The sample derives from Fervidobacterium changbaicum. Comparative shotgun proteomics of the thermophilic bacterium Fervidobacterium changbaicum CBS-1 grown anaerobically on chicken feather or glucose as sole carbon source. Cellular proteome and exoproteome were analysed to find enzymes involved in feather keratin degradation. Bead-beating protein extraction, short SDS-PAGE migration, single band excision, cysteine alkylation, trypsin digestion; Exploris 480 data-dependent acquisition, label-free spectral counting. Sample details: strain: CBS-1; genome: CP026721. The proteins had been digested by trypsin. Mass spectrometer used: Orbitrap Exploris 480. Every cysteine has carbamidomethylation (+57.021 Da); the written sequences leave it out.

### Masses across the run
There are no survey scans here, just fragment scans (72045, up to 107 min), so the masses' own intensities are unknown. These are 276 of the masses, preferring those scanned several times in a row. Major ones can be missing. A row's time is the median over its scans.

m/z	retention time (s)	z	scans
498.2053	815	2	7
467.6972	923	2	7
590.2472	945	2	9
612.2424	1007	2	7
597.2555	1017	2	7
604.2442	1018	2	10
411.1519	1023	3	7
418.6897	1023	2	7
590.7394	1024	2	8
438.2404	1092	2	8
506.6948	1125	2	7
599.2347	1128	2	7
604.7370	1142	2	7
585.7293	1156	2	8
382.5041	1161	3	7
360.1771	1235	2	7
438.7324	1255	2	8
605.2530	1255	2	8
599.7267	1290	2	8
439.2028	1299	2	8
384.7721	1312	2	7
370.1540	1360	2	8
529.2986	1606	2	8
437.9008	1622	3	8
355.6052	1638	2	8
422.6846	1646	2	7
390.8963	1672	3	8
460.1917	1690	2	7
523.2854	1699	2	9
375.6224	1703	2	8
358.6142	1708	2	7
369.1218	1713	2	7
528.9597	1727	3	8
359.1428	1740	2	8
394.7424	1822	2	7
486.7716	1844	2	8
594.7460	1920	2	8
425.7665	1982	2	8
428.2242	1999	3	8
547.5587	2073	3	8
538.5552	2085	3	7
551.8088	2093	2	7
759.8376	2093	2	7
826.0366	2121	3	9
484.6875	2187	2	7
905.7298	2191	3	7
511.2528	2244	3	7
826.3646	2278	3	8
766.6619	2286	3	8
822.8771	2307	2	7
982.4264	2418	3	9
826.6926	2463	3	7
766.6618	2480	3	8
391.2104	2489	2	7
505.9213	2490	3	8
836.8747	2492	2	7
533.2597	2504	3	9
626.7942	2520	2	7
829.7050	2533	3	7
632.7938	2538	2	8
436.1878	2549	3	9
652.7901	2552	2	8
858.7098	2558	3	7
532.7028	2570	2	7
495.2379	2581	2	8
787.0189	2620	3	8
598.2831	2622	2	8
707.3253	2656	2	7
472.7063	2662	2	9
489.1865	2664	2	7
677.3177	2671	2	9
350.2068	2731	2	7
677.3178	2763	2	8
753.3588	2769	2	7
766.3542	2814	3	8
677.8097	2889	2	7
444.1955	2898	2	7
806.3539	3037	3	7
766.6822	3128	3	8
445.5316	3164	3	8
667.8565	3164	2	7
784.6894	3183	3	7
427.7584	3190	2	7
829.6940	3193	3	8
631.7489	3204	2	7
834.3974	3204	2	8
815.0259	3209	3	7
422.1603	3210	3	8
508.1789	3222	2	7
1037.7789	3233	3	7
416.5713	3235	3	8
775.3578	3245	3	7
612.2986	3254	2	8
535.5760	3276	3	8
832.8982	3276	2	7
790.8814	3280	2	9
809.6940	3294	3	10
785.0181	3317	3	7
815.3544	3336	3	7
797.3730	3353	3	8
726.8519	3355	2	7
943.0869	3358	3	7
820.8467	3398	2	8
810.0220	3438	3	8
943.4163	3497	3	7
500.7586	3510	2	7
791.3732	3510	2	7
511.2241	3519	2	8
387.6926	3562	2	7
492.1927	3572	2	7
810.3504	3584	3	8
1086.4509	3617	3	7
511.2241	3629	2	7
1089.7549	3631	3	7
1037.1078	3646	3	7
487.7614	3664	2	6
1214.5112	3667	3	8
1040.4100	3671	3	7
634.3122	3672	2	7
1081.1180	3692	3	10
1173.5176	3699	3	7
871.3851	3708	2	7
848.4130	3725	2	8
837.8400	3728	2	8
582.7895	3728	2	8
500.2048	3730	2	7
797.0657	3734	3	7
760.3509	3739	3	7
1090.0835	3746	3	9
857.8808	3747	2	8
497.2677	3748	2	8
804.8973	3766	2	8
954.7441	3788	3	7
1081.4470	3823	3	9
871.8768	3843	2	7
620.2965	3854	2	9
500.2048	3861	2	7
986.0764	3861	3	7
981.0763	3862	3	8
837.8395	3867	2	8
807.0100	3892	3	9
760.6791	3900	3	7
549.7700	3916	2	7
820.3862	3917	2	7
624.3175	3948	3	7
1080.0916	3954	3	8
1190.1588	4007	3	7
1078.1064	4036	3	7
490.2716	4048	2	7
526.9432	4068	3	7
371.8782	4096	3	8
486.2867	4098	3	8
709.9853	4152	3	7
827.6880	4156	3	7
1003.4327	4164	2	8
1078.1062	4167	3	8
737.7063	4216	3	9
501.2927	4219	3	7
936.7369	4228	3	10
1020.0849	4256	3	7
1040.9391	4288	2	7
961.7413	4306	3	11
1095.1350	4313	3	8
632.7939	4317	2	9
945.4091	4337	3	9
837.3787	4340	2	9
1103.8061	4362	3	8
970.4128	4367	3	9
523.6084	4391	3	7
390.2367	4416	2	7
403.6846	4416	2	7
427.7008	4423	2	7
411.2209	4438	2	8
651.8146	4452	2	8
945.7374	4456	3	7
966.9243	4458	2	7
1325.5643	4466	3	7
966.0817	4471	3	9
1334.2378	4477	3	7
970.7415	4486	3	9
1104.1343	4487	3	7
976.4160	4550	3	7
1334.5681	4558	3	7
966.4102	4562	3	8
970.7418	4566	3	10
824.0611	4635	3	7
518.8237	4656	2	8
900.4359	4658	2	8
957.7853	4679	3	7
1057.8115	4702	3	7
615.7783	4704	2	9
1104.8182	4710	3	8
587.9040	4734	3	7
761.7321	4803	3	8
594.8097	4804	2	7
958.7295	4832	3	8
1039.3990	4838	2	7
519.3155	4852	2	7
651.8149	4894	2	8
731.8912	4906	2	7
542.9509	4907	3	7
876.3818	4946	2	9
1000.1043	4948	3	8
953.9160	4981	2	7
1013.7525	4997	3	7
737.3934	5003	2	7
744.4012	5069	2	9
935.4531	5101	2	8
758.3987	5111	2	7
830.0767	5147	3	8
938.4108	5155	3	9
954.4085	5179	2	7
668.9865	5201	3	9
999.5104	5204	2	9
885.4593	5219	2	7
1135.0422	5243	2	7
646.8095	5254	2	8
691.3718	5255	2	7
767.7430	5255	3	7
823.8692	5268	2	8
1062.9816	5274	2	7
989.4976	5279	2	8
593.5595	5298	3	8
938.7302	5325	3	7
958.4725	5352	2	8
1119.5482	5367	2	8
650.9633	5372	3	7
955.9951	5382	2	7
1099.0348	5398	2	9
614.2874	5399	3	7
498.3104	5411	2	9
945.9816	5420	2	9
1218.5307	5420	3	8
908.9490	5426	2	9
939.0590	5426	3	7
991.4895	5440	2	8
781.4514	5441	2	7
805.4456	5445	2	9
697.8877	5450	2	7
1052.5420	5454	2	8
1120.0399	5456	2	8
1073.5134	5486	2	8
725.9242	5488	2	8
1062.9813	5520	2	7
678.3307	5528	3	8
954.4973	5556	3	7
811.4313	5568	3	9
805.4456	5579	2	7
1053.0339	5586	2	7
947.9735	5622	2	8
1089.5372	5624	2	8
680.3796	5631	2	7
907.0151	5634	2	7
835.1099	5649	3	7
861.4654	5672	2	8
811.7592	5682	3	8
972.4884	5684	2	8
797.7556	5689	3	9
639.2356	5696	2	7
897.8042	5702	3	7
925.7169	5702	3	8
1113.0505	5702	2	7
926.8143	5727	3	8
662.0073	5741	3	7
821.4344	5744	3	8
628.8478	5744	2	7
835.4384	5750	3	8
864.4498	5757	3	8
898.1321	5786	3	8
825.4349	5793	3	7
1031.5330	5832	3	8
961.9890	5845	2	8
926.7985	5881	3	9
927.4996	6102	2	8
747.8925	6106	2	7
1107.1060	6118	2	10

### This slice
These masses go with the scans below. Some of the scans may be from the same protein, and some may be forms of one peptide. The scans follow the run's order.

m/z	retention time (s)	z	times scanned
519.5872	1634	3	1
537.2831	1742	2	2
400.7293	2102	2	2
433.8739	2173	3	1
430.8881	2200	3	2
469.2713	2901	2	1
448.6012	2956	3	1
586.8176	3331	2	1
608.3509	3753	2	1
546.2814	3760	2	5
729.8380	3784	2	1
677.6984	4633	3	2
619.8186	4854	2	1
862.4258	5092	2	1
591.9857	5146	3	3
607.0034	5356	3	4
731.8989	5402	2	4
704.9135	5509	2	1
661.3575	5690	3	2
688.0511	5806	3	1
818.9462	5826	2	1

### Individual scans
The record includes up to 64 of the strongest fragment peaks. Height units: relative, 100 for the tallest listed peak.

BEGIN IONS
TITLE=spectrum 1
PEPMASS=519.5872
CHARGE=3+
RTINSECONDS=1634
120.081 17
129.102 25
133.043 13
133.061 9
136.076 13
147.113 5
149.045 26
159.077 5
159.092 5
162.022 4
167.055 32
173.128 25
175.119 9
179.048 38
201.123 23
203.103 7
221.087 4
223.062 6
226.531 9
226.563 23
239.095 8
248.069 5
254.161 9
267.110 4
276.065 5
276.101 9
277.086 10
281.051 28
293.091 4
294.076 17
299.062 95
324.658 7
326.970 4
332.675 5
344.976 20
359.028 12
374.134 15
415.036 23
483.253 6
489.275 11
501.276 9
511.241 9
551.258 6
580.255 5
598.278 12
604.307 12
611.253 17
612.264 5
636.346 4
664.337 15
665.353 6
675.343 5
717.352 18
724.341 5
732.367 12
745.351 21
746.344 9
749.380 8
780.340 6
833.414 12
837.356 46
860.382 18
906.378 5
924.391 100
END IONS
Call: HESWALTGADGREK (prob. 0.90)
Explained peaks: y1-H2O at 129.102; y1 at 147.113; imm W at 159.092; b2 at 267.110; y4 at 489.275; y5 at 604.307; b5 at 611.253; y6 at 675.343; b6 at 724.341; y7 at 732.367; y8 at 833.414

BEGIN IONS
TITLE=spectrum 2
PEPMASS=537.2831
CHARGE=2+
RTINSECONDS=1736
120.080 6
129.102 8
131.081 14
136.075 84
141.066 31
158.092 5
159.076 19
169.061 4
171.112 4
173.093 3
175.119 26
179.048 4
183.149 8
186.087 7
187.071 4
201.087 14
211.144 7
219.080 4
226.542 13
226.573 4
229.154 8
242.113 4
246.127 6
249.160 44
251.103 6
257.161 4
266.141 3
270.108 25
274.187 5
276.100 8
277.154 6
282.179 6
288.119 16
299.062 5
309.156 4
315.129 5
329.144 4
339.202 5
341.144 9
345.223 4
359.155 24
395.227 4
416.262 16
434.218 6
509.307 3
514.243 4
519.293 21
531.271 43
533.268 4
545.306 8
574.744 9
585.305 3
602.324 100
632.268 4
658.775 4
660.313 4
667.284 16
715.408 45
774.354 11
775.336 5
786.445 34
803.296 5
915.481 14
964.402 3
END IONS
Call: GTEAIGEAAVR (prob. 0.99)
Explained peaks: a2 at 131.081; b2-H2O at 141.066; y1-NH3 at 158.092; b2 at 159.076; internal GE-H2O at 169.061; internal IG at 171.112; internal EA-CO at 173.093; y1 at 175.119; internal GE at 187.071; internal EA at 201.087; y2-NH3 at 257.161; b3-H2O at 270.108; y2 at 274.187; b3 at 288.119; internal GEAA at 329.144; b4-H2O at 341.144; y3 at 345.223; b4 at 359.155; y4 at 416.262; y5 at 545.306; y6 at 602.324; y7 at 715.408; y8 at 786.445; y9 at 915.481

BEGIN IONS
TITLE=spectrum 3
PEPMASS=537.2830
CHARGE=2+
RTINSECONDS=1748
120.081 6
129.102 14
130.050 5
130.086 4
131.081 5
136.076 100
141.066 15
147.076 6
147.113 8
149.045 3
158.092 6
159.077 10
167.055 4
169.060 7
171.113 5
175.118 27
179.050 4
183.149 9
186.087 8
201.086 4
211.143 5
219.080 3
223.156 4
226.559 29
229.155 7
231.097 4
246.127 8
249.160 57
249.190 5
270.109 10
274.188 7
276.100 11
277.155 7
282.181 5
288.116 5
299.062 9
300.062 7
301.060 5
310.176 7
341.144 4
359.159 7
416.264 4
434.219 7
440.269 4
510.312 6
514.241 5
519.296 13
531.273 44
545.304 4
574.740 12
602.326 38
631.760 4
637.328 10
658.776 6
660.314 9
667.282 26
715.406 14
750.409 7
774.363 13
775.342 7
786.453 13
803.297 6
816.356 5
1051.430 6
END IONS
Same precursor as scan 2 and at about the same time. Shared peaks include that scan's b4, y1, y2, y4, y5, y6, y7 and y8.
Call: GTEAIGEAAVR (prob. 0.99)
Explained peaks: a2 at 131.081; b2-H2O at 141.066; y1-NH3 at 158.092; b2 at 159.077; y1 at 175.118; b3-H2O at 270.109; y2 at 274.188; b3 at 288.116; b4-H2O at 341.144; b4 at 359.159; y4 at 416.264; y5 at 545.304; y6 at 602.326; y7 at 715.406; y8 at 786.453

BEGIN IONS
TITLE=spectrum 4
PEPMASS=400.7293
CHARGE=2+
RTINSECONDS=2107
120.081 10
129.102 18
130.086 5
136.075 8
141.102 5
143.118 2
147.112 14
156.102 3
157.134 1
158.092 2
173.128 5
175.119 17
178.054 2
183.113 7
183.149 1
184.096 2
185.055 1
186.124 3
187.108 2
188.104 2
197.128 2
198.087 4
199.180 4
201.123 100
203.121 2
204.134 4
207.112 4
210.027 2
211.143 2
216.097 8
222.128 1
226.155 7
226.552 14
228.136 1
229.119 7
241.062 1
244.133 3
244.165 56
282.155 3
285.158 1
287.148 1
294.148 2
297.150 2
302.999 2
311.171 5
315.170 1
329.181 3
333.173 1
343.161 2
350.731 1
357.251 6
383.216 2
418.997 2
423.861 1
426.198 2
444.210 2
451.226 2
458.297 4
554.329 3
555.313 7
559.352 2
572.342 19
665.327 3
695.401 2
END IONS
Call: DLNTLPK (prob. 0.99)
Explained peaks: y1-H2O at 129.102; y1-NH3 at 130.086; y1 at 147.112; internal LP-CO at 183.149; internal NT-CO at 188.104; internal NT-H2O at 198.087; a2 at 201.123; internal LP at 211.143; internal NT at 216.097; y2-H2O at 226.155; internal LN at 228.136; b2 at 229.119; y2 at 244.165; internal LNT-H2O at 311.171; a3 at 315.170; internal LNT at 329.181; b3 at 343.161; y3 at 357.251; b4-H2O at 426.198; b4 at 444.210; y4 at 458.297; y5-H2O at 554.329; y5-NH3 at 555.313; y5 at 572.342

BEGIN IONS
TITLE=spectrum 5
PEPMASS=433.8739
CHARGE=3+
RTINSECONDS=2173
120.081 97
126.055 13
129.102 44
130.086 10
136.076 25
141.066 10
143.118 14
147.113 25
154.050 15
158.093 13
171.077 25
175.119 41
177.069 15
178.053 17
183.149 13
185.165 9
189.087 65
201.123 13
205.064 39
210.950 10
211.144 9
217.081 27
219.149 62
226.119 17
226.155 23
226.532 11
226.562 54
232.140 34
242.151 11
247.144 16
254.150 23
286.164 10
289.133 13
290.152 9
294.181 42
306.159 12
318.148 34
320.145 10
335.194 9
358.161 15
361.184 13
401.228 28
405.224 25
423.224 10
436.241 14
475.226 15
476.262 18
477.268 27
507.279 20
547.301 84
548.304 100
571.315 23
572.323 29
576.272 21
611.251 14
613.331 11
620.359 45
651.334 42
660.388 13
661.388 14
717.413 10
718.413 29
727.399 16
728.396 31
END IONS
Against scan 1, this peptide measures about 257.14 Da lighter. Recurring here: scan 1's b5. Shifted by that mass: scan 1's y4 to 232.140 (y2 here), y7 to 475.226 (y5 here), y8 to 576.272 (y6 here).
Call: HESWALTGADGR (prob. 0.55)
Explained peaks: y1-NH3 at 158.093; y1 at 175.119; y2 at 232.140; y5 at 475.226; y6 at 576.272; b5 at 611.251
Probably co-isolated: M(ox)GIAAVMR/2 at m/z 432.72, with b2 at 205.064; y2 at 306.159; b3 at 318.148; y3 at 405.224; y4 at 476.262; y5 at 547.301; y6 at 660.388

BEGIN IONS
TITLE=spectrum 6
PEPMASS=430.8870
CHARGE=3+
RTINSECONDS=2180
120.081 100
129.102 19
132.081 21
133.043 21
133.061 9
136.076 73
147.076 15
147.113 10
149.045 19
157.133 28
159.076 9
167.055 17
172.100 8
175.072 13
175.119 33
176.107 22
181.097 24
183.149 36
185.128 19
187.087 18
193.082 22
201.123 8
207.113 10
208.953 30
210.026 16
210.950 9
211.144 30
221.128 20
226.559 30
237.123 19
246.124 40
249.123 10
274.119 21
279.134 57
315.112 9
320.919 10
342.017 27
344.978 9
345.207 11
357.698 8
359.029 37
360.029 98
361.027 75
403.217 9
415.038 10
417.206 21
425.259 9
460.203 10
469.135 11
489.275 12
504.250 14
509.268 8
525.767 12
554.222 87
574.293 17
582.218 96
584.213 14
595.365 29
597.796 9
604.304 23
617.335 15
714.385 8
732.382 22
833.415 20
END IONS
Relative to scan 1, this peptide measures about 266.10 Da lighter. Shared peaks include scan 1's y1, y4, y5 and y8.
Call: SWALTGADGREK (prob. 0.55)
Explained peaks: y1-H2O at 129.102; y1 at 147.113; a2 at 246.124; b2 at 274.119; y8++ at 417.206; y4 at 489.275; y10++ at 509.268; y5 at 604.304; y8 at 833.415

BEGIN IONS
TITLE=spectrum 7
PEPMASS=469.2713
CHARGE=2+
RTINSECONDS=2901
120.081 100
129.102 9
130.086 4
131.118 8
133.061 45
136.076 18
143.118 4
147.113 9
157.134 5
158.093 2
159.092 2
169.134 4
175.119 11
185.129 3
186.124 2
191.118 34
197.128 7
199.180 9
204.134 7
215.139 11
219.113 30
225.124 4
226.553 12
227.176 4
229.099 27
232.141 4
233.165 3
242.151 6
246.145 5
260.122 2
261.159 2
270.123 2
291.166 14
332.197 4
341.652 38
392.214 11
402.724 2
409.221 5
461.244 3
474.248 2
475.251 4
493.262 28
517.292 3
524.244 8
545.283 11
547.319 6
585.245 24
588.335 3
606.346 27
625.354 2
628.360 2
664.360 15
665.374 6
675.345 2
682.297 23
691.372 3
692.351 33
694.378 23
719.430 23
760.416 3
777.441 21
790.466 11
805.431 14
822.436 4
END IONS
Call: FAIITTSGK (prob. 0.99)
Explained peaks: imm F at 120.081; y1-H2O at 129.102; y1-NH3 at 130.086; y1 at 147.113; y2-H2O at 186.124; a2 at 191.118; y2 at 204.134; b2 at 219.113; y3 at 291.166; b3 at 332.197; y4 at 392.214; y5-H2O at 475.251; y5 at 493.262; y6-H2O at 588.335; y6 at 606.346; y7 at 719.430; y8 at 790.466

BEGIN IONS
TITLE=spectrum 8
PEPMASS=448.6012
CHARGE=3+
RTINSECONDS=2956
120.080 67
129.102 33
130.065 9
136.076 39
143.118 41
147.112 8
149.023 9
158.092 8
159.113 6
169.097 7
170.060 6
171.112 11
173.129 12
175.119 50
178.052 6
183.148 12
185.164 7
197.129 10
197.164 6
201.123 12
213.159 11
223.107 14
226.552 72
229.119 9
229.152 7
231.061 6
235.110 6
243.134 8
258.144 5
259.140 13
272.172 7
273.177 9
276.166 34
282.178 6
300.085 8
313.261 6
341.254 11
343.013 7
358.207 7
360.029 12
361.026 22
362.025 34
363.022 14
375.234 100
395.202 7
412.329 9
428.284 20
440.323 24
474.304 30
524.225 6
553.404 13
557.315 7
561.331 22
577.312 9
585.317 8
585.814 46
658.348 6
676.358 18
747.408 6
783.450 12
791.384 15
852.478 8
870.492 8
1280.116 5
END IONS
Call: KVLVIDDSVVTR (prob. 0.99)
Explained peaks: y1-NH3 at 158.092; y1 at 175.119; y2-NH3 at 259.140; y2 at 276.166; a3 at 313.261; b3 at 341.254; y3-NH3 at 358.207; y3 at 375.234; a4 at 412.329; b4 at 440.323; y4 at 474.304; b5 at 553.404; y5 at 561.331; y6-H2O at 658.348; y6 at 676.358; b7 at 783.450; y7 at 791.384; b8-H2O at 852.478; b8 at 870.492

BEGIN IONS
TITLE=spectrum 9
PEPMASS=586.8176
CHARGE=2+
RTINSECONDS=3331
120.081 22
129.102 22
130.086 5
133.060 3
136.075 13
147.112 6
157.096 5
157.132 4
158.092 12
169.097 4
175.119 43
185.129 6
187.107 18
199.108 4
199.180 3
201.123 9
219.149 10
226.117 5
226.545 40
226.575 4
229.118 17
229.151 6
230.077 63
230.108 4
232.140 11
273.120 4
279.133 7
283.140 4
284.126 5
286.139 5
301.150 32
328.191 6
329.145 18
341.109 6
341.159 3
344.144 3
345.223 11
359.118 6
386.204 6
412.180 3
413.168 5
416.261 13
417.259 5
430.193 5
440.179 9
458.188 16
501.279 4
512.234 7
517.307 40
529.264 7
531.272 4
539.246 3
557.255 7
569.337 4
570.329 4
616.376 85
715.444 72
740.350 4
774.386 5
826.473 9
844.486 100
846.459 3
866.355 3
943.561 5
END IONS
Call: GGDVEVVTALGR (prob. 0.99)
Explained peaks: internal AL-CO at 157.132; y1-NH3 at 158.092; y1 at 175.119; internal AL at 185.129; internal VT at 201.123; internal VE at 229.118; b3 at 230.077; y2 at 232.140; a4 at 301.150; b4 at 329.145; internal DVE at 344.144; y3 at 345.223; y4 at 416.261; a5 at 430.193; b5-H2O at 440.179; b5 at 458.188; y5 at 517.307; a6 at 529.264; b6-H2O at 539.246; b6 at 557.255; y6 at 616.376; y7 at 715.444; y8-H2O at 826.473; y8 at 844.486; y9 at 943.561

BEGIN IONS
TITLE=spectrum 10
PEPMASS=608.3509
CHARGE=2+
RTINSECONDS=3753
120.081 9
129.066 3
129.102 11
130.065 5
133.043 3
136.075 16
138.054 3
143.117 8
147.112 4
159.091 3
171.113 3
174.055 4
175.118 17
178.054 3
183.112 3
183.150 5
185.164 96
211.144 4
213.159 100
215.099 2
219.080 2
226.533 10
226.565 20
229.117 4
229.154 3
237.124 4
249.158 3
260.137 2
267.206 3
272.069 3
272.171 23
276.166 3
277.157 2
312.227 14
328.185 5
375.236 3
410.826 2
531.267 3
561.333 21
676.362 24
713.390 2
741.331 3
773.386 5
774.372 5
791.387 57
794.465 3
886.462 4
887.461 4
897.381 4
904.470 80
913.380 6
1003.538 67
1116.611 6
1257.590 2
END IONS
Relative to scan 8, the neutral mass is about 128.09 Da lighter. Shared peaks include that scan's y1, y2, y3, y5, y6 and y7. Moved by the same mass: that scan's b3 to 213.159 (b2 here), b4 to 312.227 (b3 here).
Call: VLVIDDSVVTR (prob. 0.99)
Explained peaks: y1 at 175.118; a2 at 185.164; b2 at 213.159; internal ID at 229.117; y2 at 276.166; b3 at 312.227; internal VID at 328.185; y3 at 375.236; y5 at 561.333; y6 at 676.362; y7 at 791.387; y8-H2O at 886.462; y8-H2O 13C at 887.461; y8 at 904.470; y9 at 1003.538

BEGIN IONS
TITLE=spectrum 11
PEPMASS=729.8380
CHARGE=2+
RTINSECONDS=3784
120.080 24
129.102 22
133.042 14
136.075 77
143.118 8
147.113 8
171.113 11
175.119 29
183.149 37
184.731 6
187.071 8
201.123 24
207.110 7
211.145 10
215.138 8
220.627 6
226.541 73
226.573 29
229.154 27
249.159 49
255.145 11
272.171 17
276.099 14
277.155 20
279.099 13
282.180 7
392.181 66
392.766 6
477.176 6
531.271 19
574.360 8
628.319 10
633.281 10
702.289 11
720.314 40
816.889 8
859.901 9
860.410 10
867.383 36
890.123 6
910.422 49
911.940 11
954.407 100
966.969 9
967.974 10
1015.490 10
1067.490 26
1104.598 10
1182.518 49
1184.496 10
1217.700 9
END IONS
Call: LYDISFSCSNPR (prob. 0.99)
Explained peaks: imm F at 120.080; imm C(cam) at 133.042; imm Y at 136.075; y1 at 175.119; internal IS at 201.123; a2 at 249.159; y2-NH3 at 255.145; y2 at 272.171; b2 at 277.155; internal YD at 279.099; b3 at 392.181; y5 at 633.281; y6-H2O at 702.289; y6 at 720.314; y7 at 867.383; y8 at 954.407; y9 at 1067.490; y10 at 1182.518

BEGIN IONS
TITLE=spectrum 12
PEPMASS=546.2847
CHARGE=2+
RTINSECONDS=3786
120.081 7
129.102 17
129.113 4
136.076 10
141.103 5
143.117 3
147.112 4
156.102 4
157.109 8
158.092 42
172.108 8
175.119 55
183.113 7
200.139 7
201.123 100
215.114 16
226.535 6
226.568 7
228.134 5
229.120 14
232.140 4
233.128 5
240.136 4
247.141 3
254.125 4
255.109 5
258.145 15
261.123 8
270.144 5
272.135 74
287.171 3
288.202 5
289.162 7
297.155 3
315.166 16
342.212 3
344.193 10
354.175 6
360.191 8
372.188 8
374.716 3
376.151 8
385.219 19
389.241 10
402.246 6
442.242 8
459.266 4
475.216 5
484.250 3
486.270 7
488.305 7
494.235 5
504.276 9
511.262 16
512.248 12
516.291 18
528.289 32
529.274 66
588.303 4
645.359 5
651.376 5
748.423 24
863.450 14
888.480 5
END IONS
Call: DIDPYVLEK (prob. 0.90)
Explained peaks: y1-H2O at 129.102; imm Y at 136.076; y1 at 147.112; a2 at 201.123; b2 at 229.120; y2-H2O at 258.145; internal PYV at 360.191; y6++ at 374.716; internal DPY at 376.151; y3 at 389.241; internal DPYV at 475.216; y4 at 488.305; y5 at 651.376; y6 at 748.423; y7 at 863.450

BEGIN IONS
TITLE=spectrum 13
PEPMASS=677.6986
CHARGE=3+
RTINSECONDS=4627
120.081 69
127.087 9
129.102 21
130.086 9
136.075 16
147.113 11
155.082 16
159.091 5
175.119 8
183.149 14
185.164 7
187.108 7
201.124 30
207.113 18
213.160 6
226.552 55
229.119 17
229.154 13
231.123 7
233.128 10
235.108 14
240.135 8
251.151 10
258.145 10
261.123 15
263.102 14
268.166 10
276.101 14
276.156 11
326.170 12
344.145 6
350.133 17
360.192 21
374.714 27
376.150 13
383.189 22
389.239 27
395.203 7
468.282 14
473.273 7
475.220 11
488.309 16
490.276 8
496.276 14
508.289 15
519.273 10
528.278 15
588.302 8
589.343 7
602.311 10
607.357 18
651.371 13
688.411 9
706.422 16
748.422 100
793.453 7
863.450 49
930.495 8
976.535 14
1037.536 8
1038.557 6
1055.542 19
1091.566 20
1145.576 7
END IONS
Relative to scan 12, this peptide measures about 939.52 Da heavier. Shared peaks include scan 12's y1, y3, y4, y5, y6, y6++ and y7.
Call: EKHIVVSFDIDPYVLEK (prob. 0.99)
Explained peaks: imm F at 120.081; y1-H2O at 129.102; y1-NH3 at 130.086; imm Y at 136.075; y1 at 147.113; internal IV-CO at 185.164; internal VS at 187.108; internal DI-CO at 201.124; internal SF-CO at 207.113; internal IV at 213.160; internal DI at 229.119; internal PY-CO at 233.128; internal SF at 235.108; b2-H2O at 240.135; internal HI at 251.151; b2 at 258.145; internal PY at 261.123; internal FD at 263.102; y2 at 276.156; internal IDP at 326.170; internal DID at 344.145; internal SFD at 350.133; internal PYV at 360.192; y6++ at 374.714; internal DPY at 376.150; y3 at 389.239; b3 at 395.203; internal PYVL at 473.273; internal DPYV at 475.220; y4 at 488.309; b4-H2O at 490.276; b4 at 508.289; b9-H2O++ at 519.273; b9++ at 528.278; b5-H2O at 589.343; b5 at 607.357; y5 at 651.371; b6-H2O at 688.411; b6 at 706.422; y6 at 748.422; b7 at 793.453; y7 at 863.450; y8 at 976.535; b9-H2O at 1037.536; b9 at 1055.542; y9 at 1091.566

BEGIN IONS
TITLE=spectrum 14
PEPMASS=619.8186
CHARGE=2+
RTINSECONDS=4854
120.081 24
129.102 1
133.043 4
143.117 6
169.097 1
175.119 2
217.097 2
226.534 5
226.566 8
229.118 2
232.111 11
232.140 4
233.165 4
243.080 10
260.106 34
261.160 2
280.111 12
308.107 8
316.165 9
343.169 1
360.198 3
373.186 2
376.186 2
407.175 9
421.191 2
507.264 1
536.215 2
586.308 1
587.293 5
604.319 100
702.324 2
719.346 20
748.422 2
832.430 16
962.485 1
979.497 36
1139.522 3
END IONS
Call: FDIDPYVLEK (prob. 0.40)
Explained peaks: imm F at 120.081; y1-H2O at 129.102; b3 at 376.186; y6 at 748.422

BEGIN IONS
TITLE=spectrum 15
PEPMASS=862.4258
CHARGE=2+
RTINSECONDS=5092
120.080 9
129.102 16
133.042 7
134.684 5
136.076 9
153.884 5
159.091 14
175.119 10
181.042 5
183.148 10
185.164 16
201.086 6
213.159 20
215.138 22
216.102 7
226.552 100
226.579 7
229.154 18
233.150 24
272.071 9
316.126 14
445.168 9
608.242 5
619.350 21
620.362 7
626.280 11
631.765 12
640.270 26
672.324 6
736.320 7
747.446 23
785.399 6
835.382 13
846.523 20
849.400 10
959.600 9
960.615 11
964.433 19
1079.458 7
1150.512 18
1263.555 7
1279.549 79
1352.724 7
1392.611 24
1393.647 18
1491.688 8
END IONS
Call: WEEYKLDDAEIVIT (prob. 0.99)
Explained peaks: imm Y at 136.076; imm W at 159.091; internal IV-CO at 185.164; internal AE at 201.086; internal IV at 213.159; y2-H2O at 215.138; y2 at 233.150; b2 at 316.126; b3 at 445.168; b4 at 608.242; b10-NH3++ at 631.765; b10++ at 640.270; b5 at 736.320; b6 at 849.400; b7 at 964.433; b8 at 1079.458; b9 at 1150.512; b10 at 1279.549; b11 at 1392.611; b12 at 1491.688

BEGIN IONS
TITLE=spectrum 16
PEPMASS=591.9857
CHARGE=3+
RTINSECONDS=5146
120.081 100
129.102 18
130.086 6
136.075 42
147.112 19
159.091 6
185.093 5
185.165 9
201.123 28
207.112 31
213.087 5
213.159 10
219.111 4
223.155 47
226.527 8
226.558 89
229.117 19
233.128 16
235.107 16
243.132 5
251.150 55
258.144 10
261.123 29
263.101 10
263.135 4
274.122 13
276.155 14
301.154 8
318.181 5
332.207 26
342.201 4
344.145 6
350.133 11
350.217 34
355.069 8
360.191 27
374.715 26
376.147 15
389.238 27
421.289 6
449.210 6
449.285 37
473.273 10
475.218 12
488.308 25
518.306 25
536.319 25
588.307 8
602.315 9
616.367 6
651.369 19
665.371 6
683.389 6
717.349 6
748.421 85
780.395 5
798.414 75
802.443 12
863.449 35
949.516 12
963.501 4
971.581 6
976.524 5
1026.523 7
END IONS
Against scan 13, this peptide measures about 257.14 Da lighter. The peaks in common include that scan's y2, y3, y4, y5, y6, y6++, y7 and y8. Shifted by that mass: scan 13's b4 to 251.150 (b2 here), b5 to 350.217 (b3 here), b6 to 449.285 (b4 here), b7 to 536.319 (b5 here), b9 to 798.414 (b7 here).
Call: HIVVSFDIDPYVLEK (prob. 0.99)
Explained peaks: imm F at 120.081; y1-H2O at 129.102; y1-NH3 at 130.086; imm Y at 136.075; y1 at 147.112; internal DP-CO at 185.093; internal IV-CO at 185.165; internal DI-CO at 201.123; internal SF-CO at 207.112; internal DP at 213.087; internal IV at 213.159; a2 at 223.155; internal DI at 229.117; internal PY-CO at 233.128; internal SF at 235.107; internal LE at 243.132; b2 at 251.150; y2-H2O at 258.144; internal PY at 261.123; internal FD at 263.101; y2 at 276.155; b3-H2O at 332.207; b6++ at 342.201; internal DID at 344.145; internal SFD at 350.133; b3 at 350.217; internal PYV at 360.191; y6++ at 374.715; internal DPY at 376.147; y3 at 389.238; a4 at 421.289; b4 at 449.285; internal PYVL at 473.273; internal DPYV at 475.218; y4 at 488.308; b5-H2O at 518.306; b5 at 536.319; internal PYVLE at 602.315; y5 at 651.369; b6-H2O at 665.371; b6 at 683.389; y6 at 748.421; b7-H2O at 780.395; b7 at 798.414; y7 at 863.449; y8 at 976.524; b9 at 1026.523

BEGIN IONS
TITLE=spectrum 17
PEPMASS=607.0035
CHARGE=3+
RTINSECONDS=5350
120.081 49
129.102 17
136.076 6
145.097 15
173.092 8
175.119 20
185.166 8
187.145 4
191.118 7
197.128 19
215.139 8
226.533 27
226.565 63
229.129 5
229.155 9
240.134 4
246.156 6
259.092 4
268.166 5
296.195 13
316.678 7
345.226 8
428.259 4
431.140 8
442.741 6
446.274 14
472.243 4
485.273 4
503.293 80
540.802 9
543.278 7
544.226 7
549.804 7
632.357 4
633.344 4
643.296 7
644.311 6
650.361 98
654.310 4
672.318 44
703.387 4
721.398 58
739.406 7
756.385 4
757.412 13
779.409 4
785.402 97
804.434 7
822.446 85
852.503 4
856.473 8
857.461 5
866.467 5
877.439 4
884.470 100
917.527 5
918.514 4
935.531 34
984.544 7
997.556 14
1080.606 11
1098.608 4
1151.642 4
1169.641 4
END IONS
Call: KLDDAEIVITAFGTVAR (prob. 0.99)
Explained peaks: imm F at 120.081; internal TA-CO at 145.097; internal TA at 173.092; y1 at 175.119; internal IT-CO at 187.145; internal IT-H2O at 197.128; internal IT at 215.139; y2-NH3 at 229.129; y2 at 246.156; y6-H2O++ at 316.678; y3 at 345.226; y4-H2O at 428.259; internal DDAE at 431.140; b8++ at 442.741; y4 at 446.274; b4 at 472.243; y5 at 503.293; b10-H2O++ at 540.802; b5 at 543.278; b10++ at 549.804; y6-H2O at 632.357; y6-NH3 at 633.344; y6 at 650.361; b6-H2O at 654.310; b6 at 672.318; y7-H2O at 703.387; y7 at 721.398; a7 at 757.412; b7 at 785.402; y8-H2O at 804.434; y8 at 822.446; a8 at 856.473; b8-H2O at 866.467; b8 at 884.470; y9-H2O at 917.527; y9-NH3 at 918.514; y9 at 935.531; b9 at 997.556; b10-H2O at 1080.606; b10 at 1098.608; b11-H2O at 1151.642; b11 at 1169.641

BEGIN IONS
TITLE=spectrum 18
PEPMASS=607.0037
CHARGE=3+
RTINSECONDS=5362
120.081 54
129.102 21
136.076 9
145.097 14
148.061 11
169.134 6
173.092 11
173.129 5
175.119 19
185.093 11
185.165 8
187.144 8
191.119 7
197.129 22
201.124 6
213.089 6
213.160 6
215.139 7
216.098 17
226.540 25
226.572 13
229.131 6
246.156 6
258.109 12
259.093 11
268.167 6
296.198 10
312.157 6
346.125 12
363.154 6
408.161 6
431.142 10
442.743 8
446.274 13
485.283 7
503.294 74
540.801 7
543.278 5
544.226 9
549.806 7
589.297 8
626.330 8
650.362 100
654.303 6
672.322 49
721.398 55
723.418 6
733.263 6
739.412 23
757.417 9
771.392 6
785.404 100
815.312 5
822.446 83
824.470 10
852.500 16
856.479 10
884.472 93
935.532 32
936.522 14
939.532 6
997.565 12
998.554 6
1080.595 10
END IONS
The same precursor as scan 17 and at about the same time. Recurring here: scan 17's y1, y2, y4, y5, y6, y7, y8 and y9.
Call: KLDDAEIVITAFGTVAR (prob. 0.99)
Explained peaks: imm F at 120.081; internal TA-CO at 145.097; internal TA at 173.092; internal TV-CO at 173.129; y1 at 175.119; internal IV-CO at 185.165; internal IT-CO at 187.144; internal IT-H2O at 197.129; internal TV at 201.124; internal IV at 213.160; internal IT at 215.139; y2-NH3 at 229.131; y2 at 246.156; internal DDAE at 431.142; b8++ at 442.743; y4 at 446.274; y5-H2O at 485.283; y5 at 503.294; b10-H2O++ at 540.801; b5 at 543.278; b10++ at 549.806; y6 at 650.362; b6 at 672.322; y7 at 721.398; b7 at 785.404; y8 at 822.446; a8 at 856.479; b8 at 884.472; y9 at 935.532; b9 at 997.565; b10-H2O at 1080.595

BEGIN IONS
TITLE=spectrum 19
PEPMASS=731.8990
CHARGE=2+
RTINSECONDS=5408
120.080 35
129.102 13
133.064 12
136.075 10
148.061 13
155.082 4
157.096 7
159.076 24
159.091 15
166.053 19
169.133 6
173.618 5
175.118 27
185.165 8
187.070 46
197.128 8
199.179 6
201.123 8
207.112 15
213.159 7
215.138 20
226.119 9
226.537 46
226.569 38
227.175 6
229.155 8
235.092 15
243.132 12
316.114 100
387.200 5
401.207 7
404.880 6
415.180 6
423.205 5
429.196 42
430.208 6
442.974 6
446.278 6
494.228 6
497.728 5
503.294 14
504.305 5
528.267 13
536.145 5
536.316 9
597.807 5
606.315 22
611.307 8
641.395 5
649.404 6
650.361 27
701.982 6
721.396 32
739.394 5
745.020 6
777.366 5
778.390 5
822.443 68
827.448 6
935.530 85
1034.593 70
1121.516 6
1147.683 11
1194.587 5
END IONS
Against scan 17, the neutral mass is about 356.21 Da lighter. Shared peaks include scan 17's y1, y4, y5, y6, y7, y8 and y9. Moved by the same mass: that scan's b5 to 187.070 (b2 here), b6 to 316.114 (b3 here), b7 to 429.196 (b4 here), b8 to 528.267 (b5 here).
Call: DAEIVITAFGTVAR (prob. 0.99)
Explained peaks: imm F at 120.080; a2 at 159.076; y1 at 175.118; internal IV-CO at 185.165; b2 at 187.070; internal IT-H2O at 197.128; internal TV at 201.123; internal IV at 213.159; internal IT at 215.138; internal EI at 243.132; b3 at 316.114; b4 at 429.196; y4 at 446.278; y5 at 503.294; b5 at 528.267; y6 at 650.361; y7 at 721.396; y8 at 822.443; y9 at 935.530; y10 at 1034.593; y11 at 1147.683

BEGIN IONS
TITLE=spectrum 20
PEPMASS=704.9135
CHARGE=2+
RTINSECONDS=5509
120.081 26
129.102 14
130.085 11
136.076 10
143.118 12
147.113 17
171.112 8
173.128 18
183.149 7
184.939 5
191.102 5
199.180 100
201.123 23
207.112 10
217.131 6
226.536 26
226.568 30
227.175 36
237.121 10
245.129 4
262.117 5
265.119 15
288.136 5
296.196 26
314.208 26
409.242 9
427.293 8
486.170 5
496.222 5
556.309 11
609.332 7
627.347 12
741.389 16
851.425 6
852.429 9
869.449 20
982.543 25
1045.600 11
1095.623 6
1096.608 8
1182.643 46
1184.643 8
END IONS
Call: IISLLQNAFYVK (prob. 0.99)
Explained peaks: imm F at 120.081; y1-H2O at 129.102; y1-NH3 at 130.085; imm Y at 136.076; y1 at 147.113; internal IS-CO at 173.128; a2 at 199.180; internal IS at 201.123; b2 at 227.175; b3-H2O at 296.196; b3 at 314.208; y3 at 409.242; b4 at 427.293; y4 at 556.309; y5 at 627.347; y6 at 741.389; y7-NH3 at 852.429; y7 at 869.449; y8 at 982.543; y9 at 1095.623; y10 at 1182.643

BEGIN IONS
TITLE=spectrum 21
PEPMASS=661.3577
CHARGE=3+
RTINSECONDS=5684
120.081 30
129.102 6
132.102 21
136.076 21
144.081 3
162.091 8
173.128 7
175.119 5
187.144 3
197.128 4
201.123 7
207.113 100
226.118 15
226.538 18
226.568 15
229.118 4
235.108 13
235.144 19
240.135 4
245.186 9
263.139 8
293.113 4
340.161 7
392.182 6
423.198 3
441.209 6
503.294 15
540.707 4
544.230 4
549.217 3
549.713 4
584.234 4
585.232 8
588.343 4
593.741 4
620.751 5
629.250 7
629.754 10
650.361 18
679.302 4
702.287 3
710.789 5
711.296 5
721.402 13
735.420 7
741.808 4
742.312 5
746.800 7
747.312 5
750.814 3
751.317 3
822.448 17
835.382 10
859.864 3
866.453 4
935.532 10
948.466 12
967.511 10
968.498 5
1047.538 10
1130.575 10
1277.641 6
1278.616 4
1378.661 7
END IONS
Against scan 18, this peptide measures about 163.06 Da heavier. Recurring here: scan 18's y1, y5, y6, y7, y8 and y9. Shifted by that mass: scan 18's b6 to 835.382 (b7 here), b7 to 948.466 (b8 here), b8 to 1047.538 (b9 here).
Call: YKLDDAEIVITAFGTVAR (prob. 0.90)
Explained peaks: imm F at 120.081; imm Y at 136.076; y1 at 175.119; y5 at 503.294; y6 at 650.361; y7 at 721.402; y8 at 822.448; b7 at 835.382; y9 at 935.532; b8 at 948.466; b9 at 1047.538

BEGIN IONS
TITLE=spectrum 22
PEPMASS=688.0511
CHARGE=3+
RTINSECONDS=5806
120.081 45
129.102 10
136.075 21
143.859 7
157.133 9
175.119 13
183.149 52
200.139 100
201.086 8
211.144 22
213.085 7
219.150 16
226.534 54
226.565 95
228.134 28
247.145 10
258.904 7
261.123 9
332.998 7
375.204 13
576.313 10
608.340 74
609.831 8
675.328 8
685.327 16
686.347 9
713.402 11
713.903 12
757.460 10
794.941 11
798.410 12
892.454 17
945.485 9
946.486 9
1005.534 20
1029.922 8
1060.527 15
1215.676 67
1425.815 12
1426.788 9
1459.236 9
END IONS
Call: NIFVYPLPIISPEKFER (prob. 0.99)
Explained peaks: imm F at 120.081; imm Y at 136.075; y1 at 175.119; internal PL-CO at 183.149; a2 at 200.139; internal PL at 211.144; internal FV-CO at 219.150; b2 at 228.134; internal FV at 247.145; internal YP at 261.123; b3 at 375.204; y10++ at 608.340; y13++ at 794.941; y7 at 892.454; y8 at 1005.534; y10 at 1215.676; y12 at 1425.815

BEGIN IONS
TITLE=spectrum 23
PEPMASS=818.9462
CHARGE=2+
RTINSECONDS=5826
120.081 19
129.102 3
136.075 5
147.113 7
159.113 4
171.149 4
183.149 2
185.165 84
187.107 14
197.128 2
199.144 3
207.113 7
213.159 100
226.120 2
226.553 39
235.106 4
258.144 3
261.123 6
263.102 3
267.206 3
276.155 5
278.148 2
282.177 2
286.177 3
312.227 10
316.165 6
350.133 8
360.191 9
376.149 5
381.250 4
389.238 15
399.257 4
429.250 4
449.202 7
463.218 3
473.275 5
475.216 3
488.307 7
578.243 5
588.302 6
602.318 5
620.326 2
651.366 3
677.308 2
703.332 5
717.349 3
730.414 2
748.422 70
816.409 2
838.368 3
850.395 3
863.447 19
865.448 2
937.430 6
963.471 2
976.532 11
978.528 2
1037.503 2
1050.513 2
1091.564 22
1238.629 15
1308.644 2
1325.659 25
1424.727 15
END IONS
Against scan 16, the neutral mass is about 137.06 Da lighter. Recurring here: that scan's y1, y2, y3, y4, y5, y6, y7 and y8. Shifted by that mass: scan 16's b3 to 213.159 (b2 here), b4 to 312.227 (b3 here), b5 to 399.257 (b4 here).
Call: IVVSFDIDPYVLEK (prob. 0.99)
Explained peaks: imm F at 120.081; y1-H2O at 129.102; imm Y at 136.075; y1 at 147.113; internal VS-CO at 159.113; internal VV-CO at 171.149; a2 at 185.165; internal VS at 187.107; internal VV at 199.144; internal SF-CO at 207.113; b2 at 213.159; internal SF at 235.106; y2-H2O at 258.144; internal PY at 261.123; internal FD at 263.102; y2 at 276.155; internal VVS at 286.177; b3 at 312.227; internal SFD at 350.133; internal PYV at 360.191; internal DPY at 376.149; b4-H2O at 381.250; y3 at 389.238; b4 at 399.257; internal VSFD at 449.202; internal SFDI at 463.218; internal PYVL at 473.275; internal DPYV at 475.216; y4 at 488.307; internal PYVLE at 602.318; y5 at 651.366; y6-H2O at 730.414; y6 at 748.422; y7 at 863.447; y8 at 976.532; y9 at 1091.564; y10 at 1238.629; y11-NH3 at 1308.644; y11 at 1325.659; y12 at 1424.727

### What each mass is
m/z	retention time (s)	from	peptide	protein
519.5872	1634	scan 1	HESWALTGADGREK	3-methyl-2-oxobutanoate dehydrogenase subunit VorB (A0ABX5QPV0)
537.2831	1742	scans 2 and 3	GTEAIGEAAVR	3-methyl-2-oxobutanoate dehydrogenase subunit VorB (A0ABX5QPV0)
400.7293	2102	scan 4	DLNTLPK	3-methyl-2-oxobutanoate dehydrogenase subunit VorB (A0ABX5QPV0)
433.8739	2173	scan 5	HESWALTGADGR (uncertain)	3-methyl-2-oxobutanoate dehydrogenase subunit VorB (A0ABX5QPV0), if the peptide is right
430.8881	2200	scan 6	SWALTGADGREK (uncertain)	3-methyl-2-oxobutanoate dehydrogenase subunit VorB (A0ABX5QPV0), if the peptide is right
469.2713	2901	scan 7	FAIITTSGK	histidine kinase (A0ABX5QRQ4)
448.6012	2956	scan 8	KVLVIDDSVVTR	histidine kinase (A0ABX5QRQ4)
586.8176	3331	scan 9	GGDVEVVTALGR	histidine kinase (A0ABX5QRQ4)
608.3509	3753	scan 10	VLVIDDSVVTR	histidine kinase (A0ABX5QRQ4)
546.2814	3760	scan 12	DIDPYVLEK	3-methyl-2-oxobutanoate dehydrogenase subunit VorB (A0ABX5QPV0)
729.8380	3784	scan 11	LYDISFSCSNPR	histidine kinase (A0ABX5QRQ4)
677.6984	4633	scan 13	EKHIVVSFDIDPYVLEK	3-methyl-2-oxobutanoate dehydrogenase subunit VorB (A0ABX5QPV0)
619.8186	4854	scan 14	FDIDPYVLEK (only a guess)	3-methyl-2-oxobutanoate dehydrogenase subunit VorB (A0ABX5QPV0), if the peptide is right
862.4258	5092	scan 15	WEEYKLDDAEIVIT	3-methyl-2-oxobutanoate dehydrogenase subunit VorB (A0ABX5QPV0)
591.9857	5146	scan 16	HIVVSFDIDPYVLEK	3-methyl-2-oxobutanoate dehydrogenase subunit VorB (A0ABX5QPV0)
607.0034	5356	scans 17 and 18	KLDDAEIVITAFGTVAR	3-methyl-2-oxobutanoate dehydrogenase subunit VorB (A0ABX5QPV0)
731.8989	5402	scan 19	DAEIVITAFGTVAR	3-methyl-2-oxobutanoate dehydrogenase subunit VorB (A0ABX5QPV0)
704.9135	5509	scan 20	IISLLQNAFYVK	histidine kinase (A0ABX5QRQ4)
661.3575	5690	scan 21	YKLDDAEIVITAFGTVAR	3-methyl-2-oxobutanoate dehydrogenase subunit VorB (A0ABX5QPV0)
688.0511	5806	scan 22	NIFVYPLPIISPEKFER	histidine kinase (A0ABX5QRQ4)
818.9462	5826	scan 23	IVVSFDIDPYVLEK	3-methyl-2-oxobutanoate dehydrogenase subunit VorB (A0ABX5QPV0)

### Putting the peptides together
- Scans 1, 2, 3, 4, 12, 13, 15, 16, 17, 18, 19, 21 and 23: 11 peptides of 3-methyl-2-oxobutanoate dehydrogenase subunit VorB (CBS1_01015, A0ABX5QPV0). These scans cover residues 9-19, 187-222 and 241-261 of its 353 residues. Scans 5, 6 and 14 may belong here too.
- Scans 7, 8, 9, 10, 11, 20 and 22: 7 peptides of histidine kinase (CBS1_04155, A0ABX5QRQ4). These scans cover residues 168-179, 331-342, 396-416, 445-461 and 471-482 of its 585 residues.